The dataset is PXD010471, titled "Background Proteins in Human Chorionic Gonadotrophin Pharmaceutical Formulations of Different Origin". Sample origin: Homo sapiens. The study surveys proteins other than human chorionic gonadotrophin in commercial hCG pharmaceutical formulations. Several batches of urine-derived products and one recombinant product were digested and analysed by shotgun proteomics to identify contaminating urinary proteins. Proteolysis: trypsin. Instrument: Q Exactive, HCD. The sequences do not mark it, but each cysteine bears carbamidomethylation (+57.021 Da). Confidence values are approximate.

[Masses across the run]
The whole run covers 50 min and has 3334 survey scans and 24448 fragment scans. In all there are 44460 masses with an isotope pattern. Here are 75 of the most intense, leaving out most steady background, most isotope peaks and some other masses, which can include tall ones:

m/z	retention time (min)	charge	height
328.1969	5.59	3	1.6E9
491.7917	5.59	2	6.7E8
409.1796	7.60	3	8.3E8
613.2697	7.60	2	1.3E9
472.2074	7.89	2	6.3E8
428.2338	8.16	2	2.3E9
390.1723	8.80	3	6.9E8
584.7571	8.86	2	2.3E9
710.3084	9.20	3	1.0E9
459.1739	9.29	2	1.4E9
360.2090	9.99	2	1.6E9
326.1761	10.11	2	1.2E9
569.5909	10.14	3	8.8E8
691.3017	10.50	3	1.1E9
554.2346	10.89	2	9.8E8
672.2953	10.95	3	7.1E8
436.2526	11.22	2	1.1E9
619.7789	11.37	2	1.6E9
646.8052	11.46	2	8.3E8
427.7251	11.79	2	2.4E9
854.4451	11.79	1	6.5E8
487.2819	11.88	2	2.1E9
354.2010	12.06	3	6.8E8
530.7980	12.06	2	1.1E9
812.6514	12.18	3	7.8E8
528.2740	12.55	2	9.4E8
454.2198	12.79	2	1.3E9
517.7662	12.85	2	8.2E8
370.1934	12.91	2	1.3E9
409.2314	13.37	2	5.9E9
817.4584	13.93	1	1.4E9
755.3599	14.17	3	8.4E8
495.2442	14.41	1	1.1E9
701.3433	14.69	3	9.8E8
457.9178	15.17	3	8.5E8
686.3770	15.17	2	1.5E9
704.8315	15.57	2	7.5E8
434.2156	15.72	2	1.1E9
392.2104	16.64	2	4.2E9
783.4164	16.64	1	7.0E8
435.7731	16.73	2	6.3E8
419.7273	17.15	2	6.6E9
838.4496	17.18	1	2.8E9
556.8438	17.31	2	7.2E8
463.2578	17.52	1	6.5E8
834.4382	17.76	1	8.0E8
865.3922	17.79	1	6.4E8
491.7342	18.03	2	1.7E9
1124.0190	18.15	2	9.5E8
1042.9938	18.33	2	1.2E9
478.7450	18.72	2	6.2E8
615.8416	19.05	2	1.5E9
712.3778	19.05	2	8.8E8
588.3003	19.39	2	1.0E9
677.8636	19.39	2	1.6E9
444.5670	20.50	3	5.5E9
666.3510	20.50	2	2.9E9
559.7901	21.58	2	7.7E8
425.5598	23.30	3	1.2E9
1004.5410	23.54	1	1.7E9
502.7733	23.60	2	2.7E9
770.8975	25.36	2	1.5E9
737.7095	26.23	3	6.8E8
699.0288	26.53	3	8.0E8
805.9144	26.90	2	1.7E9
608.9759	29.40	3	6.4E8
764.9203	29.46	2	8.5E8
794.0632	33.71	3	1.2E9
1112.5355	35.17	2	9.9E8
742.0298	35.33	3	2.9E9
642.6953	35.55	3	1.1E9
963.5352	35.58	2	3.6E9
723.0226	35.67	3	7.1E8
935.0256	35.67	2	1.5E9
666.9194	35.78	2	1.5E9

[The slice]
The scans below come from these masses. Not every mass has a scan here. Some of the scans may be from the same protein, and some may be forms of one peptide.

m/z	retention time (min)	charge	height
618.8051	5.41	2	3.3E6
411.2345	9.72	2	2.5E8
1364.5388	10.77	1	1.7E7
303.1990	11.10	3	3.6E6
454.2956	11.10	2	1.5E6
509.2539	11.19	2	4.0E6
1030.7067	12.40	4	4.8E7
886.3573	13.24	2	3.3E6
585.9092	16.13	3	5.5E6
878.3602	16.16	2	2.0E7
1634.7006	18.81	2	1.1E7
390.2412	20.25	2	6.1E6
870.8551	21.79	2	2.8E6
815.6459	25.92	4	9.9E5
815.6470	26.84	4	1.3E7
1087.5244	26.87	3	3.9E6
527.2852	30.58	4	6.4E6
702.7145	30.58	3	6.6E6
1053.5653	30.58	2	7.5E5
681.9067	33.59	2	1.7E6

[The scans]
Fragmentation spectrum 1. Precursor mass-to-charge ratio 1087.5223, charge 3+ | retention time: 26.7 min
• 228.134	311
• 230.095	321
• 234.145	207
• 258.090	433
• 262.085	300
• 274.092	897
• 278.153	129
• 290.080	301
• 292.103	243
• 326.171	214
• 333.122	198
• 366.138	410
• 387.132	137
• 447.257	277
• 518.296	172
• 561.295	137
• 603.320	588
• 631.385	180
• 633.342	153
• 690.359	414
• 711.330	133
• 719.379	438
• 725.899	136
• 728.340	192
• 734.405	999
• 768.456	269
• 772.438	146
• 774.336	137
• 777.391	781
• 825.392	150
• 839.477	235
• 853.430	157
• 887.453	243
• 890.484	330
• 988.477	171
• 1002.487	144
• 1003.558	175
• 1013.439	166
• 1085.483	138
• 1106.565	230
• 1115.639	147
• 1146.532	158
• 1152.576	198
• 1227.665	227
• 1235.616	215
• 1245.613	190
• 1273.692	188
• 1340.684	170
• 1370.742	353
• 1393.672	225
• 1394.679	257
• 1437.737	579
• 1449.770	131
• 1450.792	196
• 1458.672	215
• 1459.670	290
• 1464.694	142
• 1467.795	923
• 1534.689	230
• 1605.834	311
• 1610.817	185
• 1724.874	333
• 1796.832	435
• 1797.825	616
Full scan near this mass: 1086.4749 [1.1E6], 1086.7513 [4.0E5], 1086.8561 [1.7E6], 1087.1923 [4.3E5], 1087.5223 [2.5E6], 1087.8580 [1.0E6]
Best candidate: VKEACGELTGTVCEPCPPGTYIAHLNGLSK with an M+2 precursor
Probability correct: 0.90
Annotated peaks: y2 (234.145), int. CEP (387.132), y5 (518.296), y6 (631.385), y14-NH3 2+ (725.899), y14 2+ (734.405), b7 (774.336), y8 (839.477), b9 (988.477), b19-NH3 2+ (1013.439), y10 (1115.639), b11 (1146.532), b12 (1245.613), y12 (1273.692), y13 (1370.742), y14-H2O (1449.770), y14-NH3 (1450.792), y14 (1467.795), b14 (1534.689), y15-NH3 (1610.817), y16 (1724.874)

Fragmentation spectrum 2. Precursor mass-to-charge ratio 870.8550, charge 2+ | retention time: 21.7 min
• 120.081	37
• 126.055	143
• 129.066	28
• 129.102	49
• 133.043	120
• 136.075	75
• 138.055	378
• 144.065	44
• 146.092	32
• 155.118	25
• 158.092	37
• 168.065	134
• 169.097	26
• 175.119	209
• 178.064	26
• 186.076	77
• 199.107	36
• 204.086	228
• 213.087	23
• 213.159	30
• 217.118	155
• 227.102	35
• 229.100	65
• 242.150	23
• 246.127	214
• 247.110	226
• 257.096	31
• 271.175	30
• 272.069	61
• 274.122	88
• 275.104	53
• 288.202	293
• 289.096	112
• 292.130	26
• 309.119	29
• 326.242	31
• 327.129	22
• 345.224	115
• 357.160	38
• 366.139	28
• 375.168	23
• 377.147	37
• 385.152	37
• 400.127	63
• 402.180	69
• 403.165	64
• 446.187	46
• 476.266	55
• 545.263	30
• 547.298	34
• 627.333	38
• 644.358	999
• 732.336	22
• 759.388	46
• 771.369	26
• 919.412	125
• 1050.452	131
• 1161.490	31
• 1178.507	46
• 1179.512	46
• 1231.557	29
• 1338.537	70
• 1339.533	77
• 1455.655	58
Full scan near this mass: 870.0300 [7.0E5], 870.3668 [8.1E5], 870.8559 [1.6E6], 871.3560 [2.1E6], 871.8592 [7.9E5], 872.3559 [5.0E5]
Best candidate: CLQ[+0.9840]CQMCDPAMGLR
Probability correct: 0.60
Close rivals: CLQCQMCDPAMGLR with an M+1 precursor [0.25]; CLQCQ[+0.9840]MCDPAMGLR [0.10]
Annotated peaks for the leading candidate: a1 (133.043), y1-NH3 (158.092), int. PA (169.097), y1 (175.119), int. DP (213.087), a2 (246.127), y2-NH3 (271.175), b2 (274.122), y2 (288.202), int. CQ (289.096), y3 (345.224), int. PAMG (357.160), a3 (375.168), b3-H2O (385.152), b3 (403.165), y4 (476.266), y5 (547.298), y6-NH3 (627.333), y6 (644.358), y7 (759.388), y8 (919.412), y9 (1050.452), y10-NH3 (1161.490), y10 (1178.507), y10 iso1 (1179.512), y11 (1338.537), y11 iso1 (1339.533)

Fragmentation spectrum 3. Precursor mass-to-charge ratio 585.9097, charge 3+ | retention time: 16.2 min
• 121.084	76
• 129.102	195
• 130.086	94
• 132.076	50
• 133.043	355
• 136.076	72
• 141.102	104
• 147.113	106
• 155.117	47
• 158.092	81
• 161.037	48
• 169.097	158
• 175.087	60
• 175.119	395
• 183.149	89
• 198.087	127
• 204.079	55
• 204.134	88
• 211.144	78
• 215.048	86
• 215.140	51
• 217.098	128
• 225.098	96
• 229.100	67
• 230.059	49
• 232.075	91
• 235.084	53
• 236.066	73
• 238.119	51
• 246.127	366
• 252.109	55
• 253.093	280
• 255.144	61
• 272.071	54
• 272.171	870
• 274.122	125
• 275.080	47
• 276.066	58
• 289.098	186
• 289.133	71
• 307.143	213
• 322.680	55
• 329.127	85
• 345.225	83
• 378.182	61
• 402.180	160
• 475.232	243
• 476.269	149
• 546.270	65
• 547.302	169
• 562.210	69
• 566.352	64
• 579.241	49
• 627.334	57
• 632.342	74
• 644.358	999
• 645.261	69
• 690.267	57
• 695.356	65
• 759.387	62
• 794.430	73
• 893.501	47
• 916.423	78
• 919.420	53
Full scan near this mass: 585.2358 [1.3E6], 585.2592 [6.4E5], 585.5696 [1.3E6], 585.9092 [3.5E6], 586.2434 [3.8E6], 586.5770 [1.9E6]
Best candidate: CLQCQM[+15.9949]CDPAMGLR
Probability correct: 0.99
Annotated peaks: a1 (133.043), y1-NH3 (158.092), y1 (175.119), a2 (246.127), b2 (274.122), y6 2+ (322.680), y3 (345.225), b3 (402.180), y4 (476.269), y5 (547.302), b4 (562.210), y6-NH3 (627.334), y6 (644.358), b5 (690.267), y7 (759.387), y8 (919.420)

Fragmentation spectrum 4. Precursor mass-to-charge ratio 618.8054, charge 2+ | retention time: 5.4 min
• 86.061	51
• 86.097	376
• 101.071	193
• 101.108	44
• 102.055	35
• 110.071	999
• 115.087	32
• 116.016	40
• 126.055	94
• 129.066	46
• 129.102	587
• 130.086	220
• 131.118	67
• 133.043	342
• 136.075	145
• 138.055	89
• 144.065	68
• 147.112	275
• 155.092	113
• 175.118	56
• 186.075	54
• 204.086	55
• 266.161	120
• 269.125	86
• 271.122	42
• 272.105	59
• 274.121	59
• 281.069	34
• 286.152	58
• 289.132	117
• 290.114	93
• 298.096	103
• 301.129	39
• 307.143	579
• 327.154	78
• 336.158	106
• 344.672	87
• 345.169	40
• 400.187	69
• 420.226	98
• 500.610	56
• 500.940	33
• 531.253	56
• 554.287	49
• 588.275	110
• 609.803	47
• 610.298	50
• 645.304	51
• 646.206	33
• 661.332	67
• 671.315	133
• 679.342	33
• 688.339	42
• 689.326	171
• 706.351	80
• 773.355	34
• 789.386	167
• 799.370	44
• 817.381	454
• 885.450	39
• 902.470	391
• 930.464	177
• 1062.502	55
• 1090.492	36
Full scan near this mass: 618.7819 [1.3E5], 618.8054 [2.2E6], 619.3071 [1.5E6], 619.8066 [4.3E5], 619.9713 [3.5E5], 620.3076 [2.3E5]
Best candidate: ERGSTGTQLCK
Probability correct: 0.99
Annotated peaks: imm. L/I (86.097), imm. Q (101.071), imm. K (101.108), a1 (102.055), y1-H2O (129.102), y1-NH3 (130.086), imm. C(cam) (133.043), y1 (147.112), b2-NH3 (269.125), int. LC (274.121), b2 (286.152), y2-H2O (289.132), y2-NH3 (290.114), y2 (307.143), b7-H2O 2+ (336.158), y6-H2O 2+ (344.672), b7 2+ (345.169), b8-H2O 2+ (400.187), y3 (420.226), b5 (531.253), y10 2+ (554.287), b6 (588.275), precursor-H2O 2+ (609.803), precursor-NH3 2+ (610.298), b7-H2O (671.315), y6-H2O (688.339), b7 (689.326), y6 (706.351), y7-H2O (789.386), b8-H2O (799.370), b8 (817.381), a9 (902.470), b9 (930.464), a10 (1062.502), b10 (1090.492)

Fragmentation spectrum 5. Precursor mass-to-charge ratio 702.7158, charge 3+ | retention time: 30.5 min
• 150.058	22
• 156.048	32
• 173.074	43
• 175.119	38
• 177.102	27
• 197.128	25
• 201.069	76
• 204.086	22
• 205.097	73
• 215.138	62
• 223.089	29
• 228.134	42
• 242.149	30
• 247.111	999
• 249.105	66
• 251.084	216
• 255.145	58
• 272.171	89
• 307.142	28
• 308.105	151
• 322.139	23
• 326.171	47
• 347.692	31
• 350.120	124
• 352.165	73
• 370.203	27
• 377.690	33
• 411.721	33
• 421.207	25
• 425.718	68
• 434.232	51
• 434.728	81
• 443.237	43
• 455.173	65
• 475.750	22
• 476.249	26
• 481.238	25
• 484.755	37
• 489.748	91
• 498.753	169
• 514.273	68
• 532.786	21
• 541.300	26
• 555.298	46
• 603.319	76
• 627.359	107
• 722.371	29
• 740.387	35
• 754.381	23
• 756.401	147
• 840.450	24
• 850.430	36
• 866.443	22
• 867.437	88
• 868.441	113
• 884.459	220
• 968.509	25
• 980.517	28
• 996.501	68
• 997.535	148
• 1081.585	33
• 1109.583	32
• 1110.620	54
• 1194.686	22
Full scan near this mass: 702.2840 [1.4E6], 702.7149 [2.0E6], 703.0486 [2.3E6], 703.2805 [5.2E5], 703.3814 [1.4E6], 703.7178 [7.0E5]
Best candidate: ELHRGFQQLLQELNQPR
Probability correct: 0.99
Annotated peaks: y1 (175.119), int. GF-CO (177.102), int. GF (205.097), a2 (215.138), int. LN (228.134), int. QL (242.149), y2-NH3 (255.145), y2 (272.171), b7-H2O 2+ (425.718), b7 2+ (434.728), b8-H2O 2+ (489.748), b8 2+ (498.753), y4 (514.273), b9 2+ (555.298), b10-NH3 2+ (603.319), y5 (627.359), b6-H2O (722.371), b6 (740.387), y6 (756.401), a7 (840.450), b7-H2O (850.430), y7-H2O (866.443), y7-NH3 (867.437), b7 (868.441), y7 (884.459), a8 (968.509), y8-NH3 (980.517), b8 (996.501), y8 (997.535), a9 (1081.585), b9 (1109.583), y9 (1110.620)

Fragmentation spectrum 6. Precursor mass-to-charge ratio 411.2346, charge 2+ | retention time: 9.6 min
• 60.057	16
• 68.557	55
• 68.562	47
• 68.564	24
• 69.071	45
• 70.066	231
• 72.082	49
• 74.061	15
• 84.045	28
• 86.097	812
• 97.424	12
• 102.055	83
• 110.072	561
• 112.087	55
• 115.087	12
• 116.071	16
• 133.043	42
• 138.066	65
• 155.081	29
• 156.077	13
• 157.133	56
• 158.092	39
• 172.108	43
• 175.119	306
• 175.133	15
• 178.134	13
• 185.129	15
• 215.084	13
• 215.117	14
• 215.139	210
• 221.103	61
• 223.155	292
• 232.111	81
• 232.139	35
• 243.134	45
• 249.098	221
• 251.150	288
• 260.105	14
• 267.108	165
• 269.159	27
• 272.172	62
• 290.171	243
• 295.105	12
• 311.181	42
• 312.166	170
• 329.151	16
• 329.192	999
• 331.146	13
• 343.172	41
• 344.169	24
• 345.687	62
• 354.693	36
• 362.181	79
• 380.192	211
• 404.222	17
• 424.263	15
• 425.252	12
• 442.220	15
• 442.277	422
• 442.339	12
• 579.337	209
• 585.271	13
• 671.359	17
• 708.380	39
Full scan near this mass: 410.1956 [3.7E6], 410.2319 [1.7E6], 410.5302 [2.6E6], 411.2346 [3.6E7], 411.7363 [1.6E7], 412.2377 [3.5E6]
Best candidate: IEHLPGR
Probability correct: 0.99
Annotated peaks: imm. P (70.066), imm. E-H2O (84.045), imm. L/I (86.097), imm. E (102.055), imm. H (110.072), imm. R-NH3 (112.087), int. PG (155.081), y1-NH3 (158.092), y1 (175.119), y2-NH3 (215.117), a2 (215.139), int. HL-CO (223.155), y2 (232.139), b2 (243.134), int. EH-H2O (249.098), int. HL (251.150), int. EH (267.108), y5 2+ (290.171), y3-H2O (311.181), y3-NH3 (312.166), y3 (329.192), y6-H2O 2+ (345.687), y6 2+ (354.693), b3-H2O (362.181), b3 (380.192), y4-H2O (424.263), y4-NH3 (425.252), y4 (442.277), y5 (579.337), y6 (708.380)

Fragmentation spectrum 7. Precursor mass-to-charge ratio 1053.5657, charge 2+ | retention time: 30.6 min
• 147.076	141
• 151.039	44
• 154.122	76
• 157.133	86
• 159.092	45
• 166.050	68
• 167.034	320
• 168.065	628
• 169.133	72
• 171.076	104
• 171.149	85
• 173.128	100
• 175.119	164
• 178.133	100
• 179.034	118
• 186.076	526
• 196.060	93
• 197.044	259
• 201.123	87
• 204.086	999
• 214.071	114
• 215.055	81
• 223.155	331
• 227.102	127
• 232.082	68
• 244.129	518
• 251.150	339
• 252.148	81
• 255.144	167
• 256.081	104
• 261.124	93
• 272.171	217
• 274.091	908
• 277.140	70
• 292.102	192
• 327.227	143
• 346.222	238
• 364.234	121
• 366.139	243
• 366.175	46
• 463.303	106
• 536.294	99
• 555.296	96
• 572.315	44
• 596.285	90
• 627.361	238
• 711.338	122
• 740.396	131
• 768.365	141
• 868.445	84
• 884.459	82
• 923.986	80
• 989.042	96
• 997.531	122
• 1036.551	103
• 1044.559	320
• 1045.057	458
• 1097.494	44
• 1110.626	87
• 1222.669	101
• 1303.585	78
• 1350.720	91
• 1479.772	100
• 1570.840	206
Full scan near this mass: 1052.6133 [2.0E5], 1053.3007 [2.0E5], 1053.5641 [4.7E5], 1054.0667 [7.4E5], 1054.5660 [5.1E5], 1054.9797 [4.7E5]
Same neutral mass as scan 5, in a different charge state and at about the same time. Shared peaks include that scan's b7, b9 2+, y1, y2, y5, y7, y8 and y9.
Best candidate: ELHRGFQQLLQELNQPR
Probability correct: 0.99
Annotated peaks: y1 (175.119), y2-NH3 (255.144), y2 (272.171), b4 (536.294), b9 2+ (555.296), y5 (627.361), b7 (868.445), y7 (884.459), y15-NH3 2+ (923.986), y16 2+ (989.042), y8 (997.531), precursor-H2O 2+ (1044.559), precursor-NH3 2+ (1045.057), y9 (1110.626), b10 (1222.669), b11 (1350.720), b12 (1479.772), y13 (1570.840)

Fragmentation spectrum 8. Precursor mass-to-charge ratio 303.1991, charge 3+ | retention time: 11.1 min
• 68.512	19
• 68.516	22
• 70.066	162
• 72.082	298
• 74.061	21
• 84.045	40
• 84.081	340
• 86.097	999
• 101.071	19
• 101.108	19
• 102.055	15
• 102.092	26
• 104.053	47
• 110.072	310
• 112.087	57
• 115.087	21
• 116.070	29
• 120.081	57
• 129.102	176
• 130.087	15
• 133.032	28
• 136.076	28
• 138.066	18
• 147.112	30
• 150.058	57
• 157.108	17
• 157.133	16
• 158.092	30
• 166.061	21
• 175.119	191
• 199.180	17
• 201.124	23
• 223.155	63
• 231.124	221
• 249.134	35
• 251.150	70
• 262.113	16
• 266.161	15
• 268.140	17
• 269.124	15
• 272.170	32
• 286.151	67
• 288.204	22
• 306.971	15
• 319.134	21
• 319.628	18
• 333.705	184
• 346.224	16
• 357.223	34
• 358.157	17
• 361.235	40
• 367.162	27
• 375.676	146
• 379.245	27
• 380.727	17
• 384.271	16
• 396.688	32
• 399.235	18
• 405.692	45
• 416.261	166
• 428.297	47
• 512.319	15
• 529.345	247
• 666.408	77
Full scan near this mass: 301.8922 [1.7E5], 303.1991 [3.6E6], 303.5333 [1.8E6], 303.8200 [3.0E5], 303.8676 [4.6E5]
Best candidate: LKHLLQR
Probability correct: 0.95
Annotated peaks: imm. Q-NH3 (84.045), imm. K-NH3 (84.081), imm. L/I (86.097), imm. Q (101.071), imm. K (101.108), imm. H (110.072), imm. R-NH3 (112.087), y1-H2O (157.108), y1-NH3 (158.092), y1 (175.119), int. HL-CO (223.155), int. HL (251.150), int. KH (266.161), y2-NH3 (286.151), y5 2+ (333.705), b3-H2O (361.235), b3 (379.245), y3-NH3 (399.235), y3 (416.261), y4-NH3 (512.319), y4 (529.345), y5 (666.408)

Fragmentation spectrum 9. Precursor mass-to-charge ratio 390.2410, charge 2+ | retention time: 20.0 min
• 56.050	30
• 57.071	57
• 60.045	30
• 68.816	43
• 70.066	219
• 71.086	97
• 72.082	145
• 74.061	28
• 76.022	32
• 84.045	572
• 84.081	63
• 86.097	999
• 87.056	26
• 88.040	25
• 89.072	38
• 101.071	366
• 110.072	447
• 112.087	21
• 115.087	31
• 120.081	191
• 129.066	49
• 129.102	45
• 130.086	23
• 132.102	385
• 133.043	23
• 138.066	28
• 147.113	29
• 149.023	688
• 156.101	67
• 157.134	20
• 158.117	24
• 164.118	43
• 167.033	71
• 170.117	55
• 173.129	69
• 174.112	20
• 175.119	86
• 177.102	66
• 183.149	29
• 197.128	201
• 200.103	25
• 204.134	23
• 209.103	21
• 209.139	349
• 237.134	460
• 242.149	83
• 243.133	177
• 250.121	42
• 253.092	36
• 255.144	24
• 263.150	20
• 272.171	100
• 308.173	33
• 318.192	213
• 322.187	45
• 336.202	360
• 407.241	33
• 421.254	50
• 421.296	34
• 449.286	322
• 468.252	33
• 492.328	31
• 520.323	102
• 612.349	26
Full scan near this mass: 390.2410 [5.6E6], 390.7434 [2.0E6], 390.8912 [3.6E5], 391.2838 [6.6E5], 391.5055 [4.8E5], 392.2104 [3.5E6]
Best candidate: HVVLAQL
Probability correct: 0.95
Annotated peaks: imm. V (72.082), imm. Q-NH3 (84.045), imm. L/I (86.097), imm. Q (101.071), imm. H (110.072), y1 (132.102), int. AQ (200.103), a2 (209.139), b2 (237.134), y2-H2O (242.149), y2-NH3 (243.133), b3-H2O (318.192), b3 (336.202), b4 (449.286), a5 (492.328), b5 (520.323)

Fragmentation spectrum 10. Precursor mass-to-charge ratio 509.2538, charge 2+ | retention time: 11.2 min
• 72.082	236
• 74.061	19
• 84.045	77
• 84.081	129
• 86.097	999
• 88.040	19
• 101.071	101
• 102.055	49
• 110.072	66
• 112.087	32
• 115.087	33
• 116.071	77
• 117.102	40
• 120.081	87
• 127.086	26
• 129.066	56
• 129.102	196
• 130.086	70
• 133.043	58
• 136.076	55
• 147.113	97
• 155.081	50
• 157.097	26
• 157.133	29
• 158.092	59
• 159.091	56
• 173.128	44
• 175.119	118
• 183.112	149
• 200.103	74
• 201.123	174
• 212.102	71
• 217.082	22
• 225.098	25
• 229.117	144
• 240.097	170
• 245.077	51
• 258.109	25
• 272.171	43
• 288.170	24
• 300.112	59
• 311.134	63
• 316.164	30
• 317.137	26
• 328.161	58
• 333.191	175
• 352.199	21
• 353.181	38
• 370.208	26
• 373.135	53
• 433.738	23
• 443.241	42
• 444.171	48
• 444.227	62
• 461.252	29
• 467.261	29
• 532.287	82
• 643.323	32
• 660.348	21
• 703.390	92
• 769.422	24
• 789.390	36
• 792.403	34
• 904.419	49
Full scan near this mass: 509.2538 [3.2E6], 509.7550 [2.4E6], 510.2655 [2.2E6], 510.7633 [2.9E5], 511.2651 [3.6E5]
Best candidate: LDEQAQWK
Probability correct: 0.99
Annotated peaks: imm. E-H2O (84.045), imm. K-NH3 (84.081), imm. L/I (86.097), imm. D (88.040), imm. Q (101.071), imm. E (102.055), y1-H2O (129.102), y1-NH3 (130.086), y1 (147.113), imm. W (159.091), int. QA (200.103), a2 (201.123), int. DE-CO (217.082), b2 (229.117), int. EQ-H2O (240.097), int. DE (245.077), int. EQ (258.109), y2-NH3 (316.164), int. QAQ (328.161), y2 (333.191), int. DEQ (373.135), y3-H2O (443.241), int. DEQA (444.171), y3-NH3 (444.227), y3 (461.252), y4 (532.287), y5-NH3 (643.323), y5 (660.348), y6 (789.390), y7 (904.419)

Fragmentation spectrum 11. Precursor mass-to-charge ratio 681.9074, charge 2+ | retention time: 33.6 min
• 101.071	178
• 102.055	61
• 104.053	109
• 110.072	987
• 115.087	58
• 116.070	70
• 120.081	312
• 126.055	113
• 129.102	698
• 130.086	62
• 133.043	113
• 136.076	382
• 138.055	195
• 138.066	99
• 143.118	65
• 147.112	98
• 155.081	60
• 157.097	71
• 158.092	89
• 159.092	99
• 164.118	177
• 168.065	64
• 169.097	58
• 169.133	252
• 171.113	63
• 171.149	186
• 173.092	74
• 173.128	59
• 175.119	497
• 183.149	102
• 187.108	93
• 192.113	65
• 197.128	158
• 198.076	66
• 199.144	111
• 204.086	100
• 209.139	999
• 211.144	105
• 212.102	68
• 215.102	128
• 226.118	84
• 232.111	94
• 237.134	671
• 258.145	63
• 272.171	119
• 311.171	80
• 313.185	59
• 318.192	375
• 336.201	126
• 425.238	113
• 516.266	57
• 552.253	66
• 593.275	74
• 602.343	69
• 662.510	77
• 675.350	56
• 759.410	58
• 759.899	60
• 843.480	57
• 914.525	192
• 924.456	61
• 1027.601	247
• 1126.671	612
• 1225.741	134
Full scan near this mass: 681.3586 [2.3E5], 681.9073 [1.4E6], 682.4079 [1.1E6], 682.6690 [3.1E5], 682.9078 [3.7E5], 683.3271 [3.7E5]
Best candidate: HVVLAQLWAGLR
Probability correct: 0.99
Annotated peaks: imm. Q (101.071), imm. H (110.072), int. GL-CO (143.118), y1-NH3 (158.092), imm. W (159.092), int. GL (171.113), int. VV-CO (171.149), y1 (175.119), int. VV (199.144), a2 (209.139), b2 (237.134), int. LAQ (313.185), b3-H2O (318.192), b3 (336.201), y5 (602.343), y7 (843.480), y8 (914.525), y9 (1027.601), y10 (1126.671), y11 (1225.741)

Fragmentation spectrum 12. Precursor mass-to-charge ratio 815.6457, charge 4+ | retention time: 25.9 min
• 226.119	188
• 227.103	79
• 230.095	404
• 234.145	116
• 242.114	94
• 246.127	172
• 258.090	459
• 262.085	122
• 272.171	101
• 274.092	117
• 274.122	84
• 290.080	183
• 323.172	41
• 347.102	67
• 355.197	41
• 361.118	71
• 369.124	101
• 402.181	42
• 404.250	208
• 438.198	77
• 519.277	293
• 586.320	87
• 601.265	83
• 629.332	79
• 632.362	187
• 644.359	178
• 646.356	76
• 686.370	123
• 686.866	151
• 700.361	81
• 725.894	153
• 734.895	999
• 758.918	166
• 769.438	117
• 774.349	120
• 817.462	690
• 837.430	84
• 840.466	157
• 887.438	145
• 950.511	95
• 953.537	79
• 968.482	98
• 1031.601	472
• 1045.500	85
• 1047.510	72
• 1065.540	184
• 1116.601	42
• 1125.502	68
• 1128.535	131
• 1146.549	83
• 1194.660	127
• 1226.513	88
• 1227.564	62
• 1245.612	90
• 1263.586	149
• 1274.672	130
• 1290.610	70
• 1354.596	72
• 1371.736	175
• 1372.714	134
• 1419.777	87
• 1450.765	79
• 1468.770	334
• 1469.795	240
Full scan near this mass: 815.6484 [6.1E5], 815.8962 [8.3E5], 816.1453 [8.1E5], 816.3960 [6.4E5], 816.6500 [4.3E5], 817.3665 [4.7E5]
Best candidate: VKEACGELTGTVCEPCPPGTYIAHLN[+0.9840]GLSK
Probability correct: 0.98
Annotated peaks: y2 (234.145), int. CGE (347.102), int. EAC (361.118), y4 (404.250), y5 (519.277), y12-NH3 2+ (629.332), y6 (632.362), y13 2+ (686.370), y13 2+ iso1 (686.866), y14-H2O 2+ (725.894), y14 2+ (734.895), b7 (774.349), y8 (840.466), b8 (887.438), y9 (953.537), b10 (1045.500), y10 (1116.601), b11-H2O (1128.535), b11 (1146.549), b12 (1245.612), y12 (1274.672), y13 (1371.736), y14-H2O (1450.765), y14 (1468.770)

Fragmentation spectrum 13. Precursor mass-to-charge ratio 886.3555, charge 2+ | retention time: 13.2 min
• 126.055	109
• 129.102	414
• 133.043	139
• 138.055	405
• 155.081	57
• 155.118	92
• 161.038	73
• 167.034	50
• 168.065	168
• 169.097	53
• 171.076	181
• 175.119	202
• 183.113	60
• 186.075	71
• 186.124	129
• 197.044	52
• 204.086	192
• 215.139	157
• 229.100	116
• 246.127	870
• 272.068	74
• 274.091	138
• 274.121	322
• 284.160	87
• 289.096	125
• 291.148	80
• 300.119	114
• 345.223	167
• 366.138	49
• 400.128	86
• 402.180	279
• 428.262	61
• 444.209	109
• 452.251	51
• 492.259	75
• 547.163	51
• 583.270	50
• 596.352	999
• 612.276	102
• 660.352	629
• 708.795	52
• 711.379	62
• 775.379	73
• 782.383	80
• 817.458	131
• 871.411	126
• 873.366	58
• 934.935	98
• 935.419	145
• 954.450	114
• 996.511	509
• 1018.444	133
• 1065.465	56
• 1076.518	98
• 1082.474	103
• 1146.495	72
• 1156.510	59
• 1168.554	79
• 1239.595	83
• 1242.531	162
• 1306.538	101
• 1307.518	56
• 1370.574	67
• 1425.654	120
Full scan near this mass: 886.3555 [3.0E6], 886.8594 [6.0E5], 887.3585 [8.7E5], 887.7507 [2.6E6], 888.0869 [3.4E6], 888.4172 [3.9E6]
Compared with scan 3, this peptide measures about 15.99 Da heavier. Recurring here: that scan's b2, b3, y1 and y3. Shifted by that mass: scan 3's y4 to 492.259, y6 to 660.352, y7 to 775.379.
Best candidate: CLQCQM[+15.9949]CDPAM[+15.9949]GLR
Probability correct: 0.99
Annotated peaks: a1 (133.043), y1 (175.119), a2 (246.127), b2 (274.121), y3 (345.223), b3 (402.180), y4-CH4SO (428.262), y4 (492.259), y6-CH4SO (596.352), y6 (660.352), y7-CH4SO (711.379), y7 (775.379), y8-CH4SO (871.411), y9-CH4SO (1018.444), y10-CH4SO (1146.495), y11-CH4SO (1306.538)

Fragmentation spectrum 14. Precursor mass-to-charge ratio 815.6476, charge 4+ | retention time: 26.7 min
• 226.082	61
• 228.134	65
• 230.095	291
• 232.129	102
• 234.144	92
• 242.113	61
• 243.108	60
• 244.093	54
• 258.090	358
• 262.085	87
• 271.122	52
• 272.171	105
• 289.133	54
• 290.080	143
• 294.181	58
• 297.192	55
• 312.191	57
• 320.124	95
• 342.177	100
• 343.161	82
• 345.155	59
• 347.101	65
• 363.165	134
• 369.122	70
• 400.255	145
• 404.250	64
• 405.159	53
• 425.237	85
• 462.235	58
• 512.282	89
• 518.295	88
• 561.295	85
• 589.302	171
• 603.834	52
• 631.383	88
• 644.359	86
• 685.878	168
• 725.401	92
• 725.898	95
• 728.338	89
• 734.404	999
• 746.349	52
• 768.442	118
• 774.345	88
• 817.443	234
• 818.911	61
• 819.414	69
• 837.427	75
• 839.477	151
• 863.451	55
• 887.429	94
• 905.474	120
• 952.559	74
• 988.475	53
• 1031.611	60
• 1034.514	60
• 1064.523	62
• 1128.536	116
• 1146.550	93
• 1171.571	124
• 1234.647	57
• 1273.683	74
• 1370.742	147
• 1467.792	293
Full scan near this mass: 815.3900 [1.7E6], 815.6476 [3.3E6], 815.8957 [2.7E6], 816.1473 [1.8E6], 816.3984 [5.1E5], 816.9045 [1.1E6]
Best candidate: VKEACGELTGTVCEPCPPGTYIAHLNGLSK with an M+1 precursor
Probability correct: 0.90
Annotated peaks: int. LN (228.134), int. PC-CO (230.095), y2 (234.144), int. PC (258.090), int. CE-CO (262.085), int. CE (290.080), int. CGE (347.101), y4 (404.250), y12 3+ (425.237), y5 (518.295), y6 (631.383), y13 2+ (685.878), y14-H2O 2+ (725.401), y14-NH3 2+ (725.898), y14 2+ (734.404), a7 (746.349), y7 (768.442), b7 (774.345), y8 (839.477), b8 (887.429), y9 (952.559), b9 (988.475), b11-H2O (1128.536), b11 (1146.550), y12 (1273.683), y13 (1370.742), y14 (1467.792)

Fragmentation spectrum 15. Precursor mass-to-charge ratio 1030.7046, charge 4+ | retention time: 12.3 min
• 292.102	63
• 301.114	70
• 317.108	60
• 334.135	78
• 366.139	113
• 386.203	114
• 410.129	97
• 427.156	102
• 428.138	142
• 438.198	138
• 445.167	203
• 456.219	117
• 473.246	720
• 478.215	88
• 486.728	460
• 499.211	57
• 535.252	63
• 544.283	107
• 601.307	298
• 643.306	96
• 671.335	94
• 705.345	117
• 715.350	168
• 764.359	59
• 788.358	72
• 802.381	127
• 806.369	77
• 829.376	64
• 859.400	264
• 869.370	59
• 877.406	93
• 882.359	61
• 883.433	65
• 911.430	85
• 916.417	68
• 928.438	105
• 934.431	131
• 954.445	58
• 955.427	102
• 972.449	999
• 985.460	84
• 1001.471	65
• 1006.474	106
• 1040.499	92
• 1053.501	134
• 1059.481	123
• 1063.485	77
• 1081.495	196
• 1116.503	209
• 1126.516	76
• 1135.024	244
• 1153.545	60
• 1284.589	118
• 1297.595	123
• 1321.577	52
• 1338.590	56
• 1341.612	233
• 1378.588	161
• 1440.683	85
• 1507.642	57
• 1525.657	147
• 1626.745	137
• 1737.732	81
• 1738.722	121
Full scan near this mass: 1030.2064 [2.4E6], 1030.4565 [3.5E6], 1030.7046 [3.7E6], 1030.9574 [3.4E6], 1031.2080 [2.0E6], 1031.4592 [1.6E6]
Best candidate: no confident match

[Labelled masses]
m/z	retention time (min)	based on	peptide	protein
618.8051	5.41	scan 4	ERGSTGTQLCK	IL18BP
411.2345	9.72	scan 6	IEHLPGR	IL18BP
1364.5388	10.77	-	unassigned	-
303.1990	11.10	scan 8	LKHLLQR	RECK
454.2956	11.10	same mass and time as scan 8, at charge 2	LKHLLQR	RECK
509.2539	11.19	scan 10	LDEQAQWK	ICAM2
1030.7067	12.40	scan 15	unassigned	-
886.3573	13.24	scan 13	CLQCQM[+15.9949]CDPAM[+15.9949]GLR	TNFRSF14
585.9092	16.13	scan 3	CLQCQM[+15.9949]CDPAMGLR	TNFRSF14
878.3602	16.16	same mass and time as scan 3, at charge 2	CLQCQM[+15.9949]CDPAMGLR	TNFRSF14
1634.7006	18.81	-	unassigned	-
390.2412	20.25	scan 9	HVVLAQL	IL18BP
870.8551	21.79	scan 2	CLQ[+0.9840]CQMCDPAMGLR (modification uncertain)	TNFRSF14
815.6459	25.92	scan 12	VKEACGELTGTVCEPCPPGTYIAHLN[+0.9840]GLSK	TNFRSF14
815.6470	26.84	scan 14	VKEACGELTGTVCEPCPPGTYIAHLNGLSK with an M+1 precursor	TNFRSF14
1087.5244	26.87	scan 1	VKEACGELTGTVCEPCPPGTYIAHLNGLSK with an M+2 precursor	TNFRSF14
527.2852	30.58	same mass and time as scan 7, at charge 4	ELHRGFQQLLQELNQPR	SERPINA5
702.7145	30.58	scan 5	ELHRGFQQLLQELNQPR	SERPINA5
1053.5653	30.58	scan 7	ELHRGFQQLLQELNQPR	SERPINA5
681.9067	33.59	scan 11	HVVLAQLWAGLR	IL18BP

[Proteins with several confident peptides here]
- Scans 1, 2, 3, 12, 13 and 14: 2 peptides of Tumor necrosis factor receptor superfamily member 14 (TNFRSF14, Q92956). These scans cover residues 63-106 of its 283 residues.
- Scans 4, 6, 9 and 11: 4 peptides of Interleukin-18-binding protein (IL18BP, O95998). These scans cover residues 107-113, 122-132 and 162-173 of its 194 residues.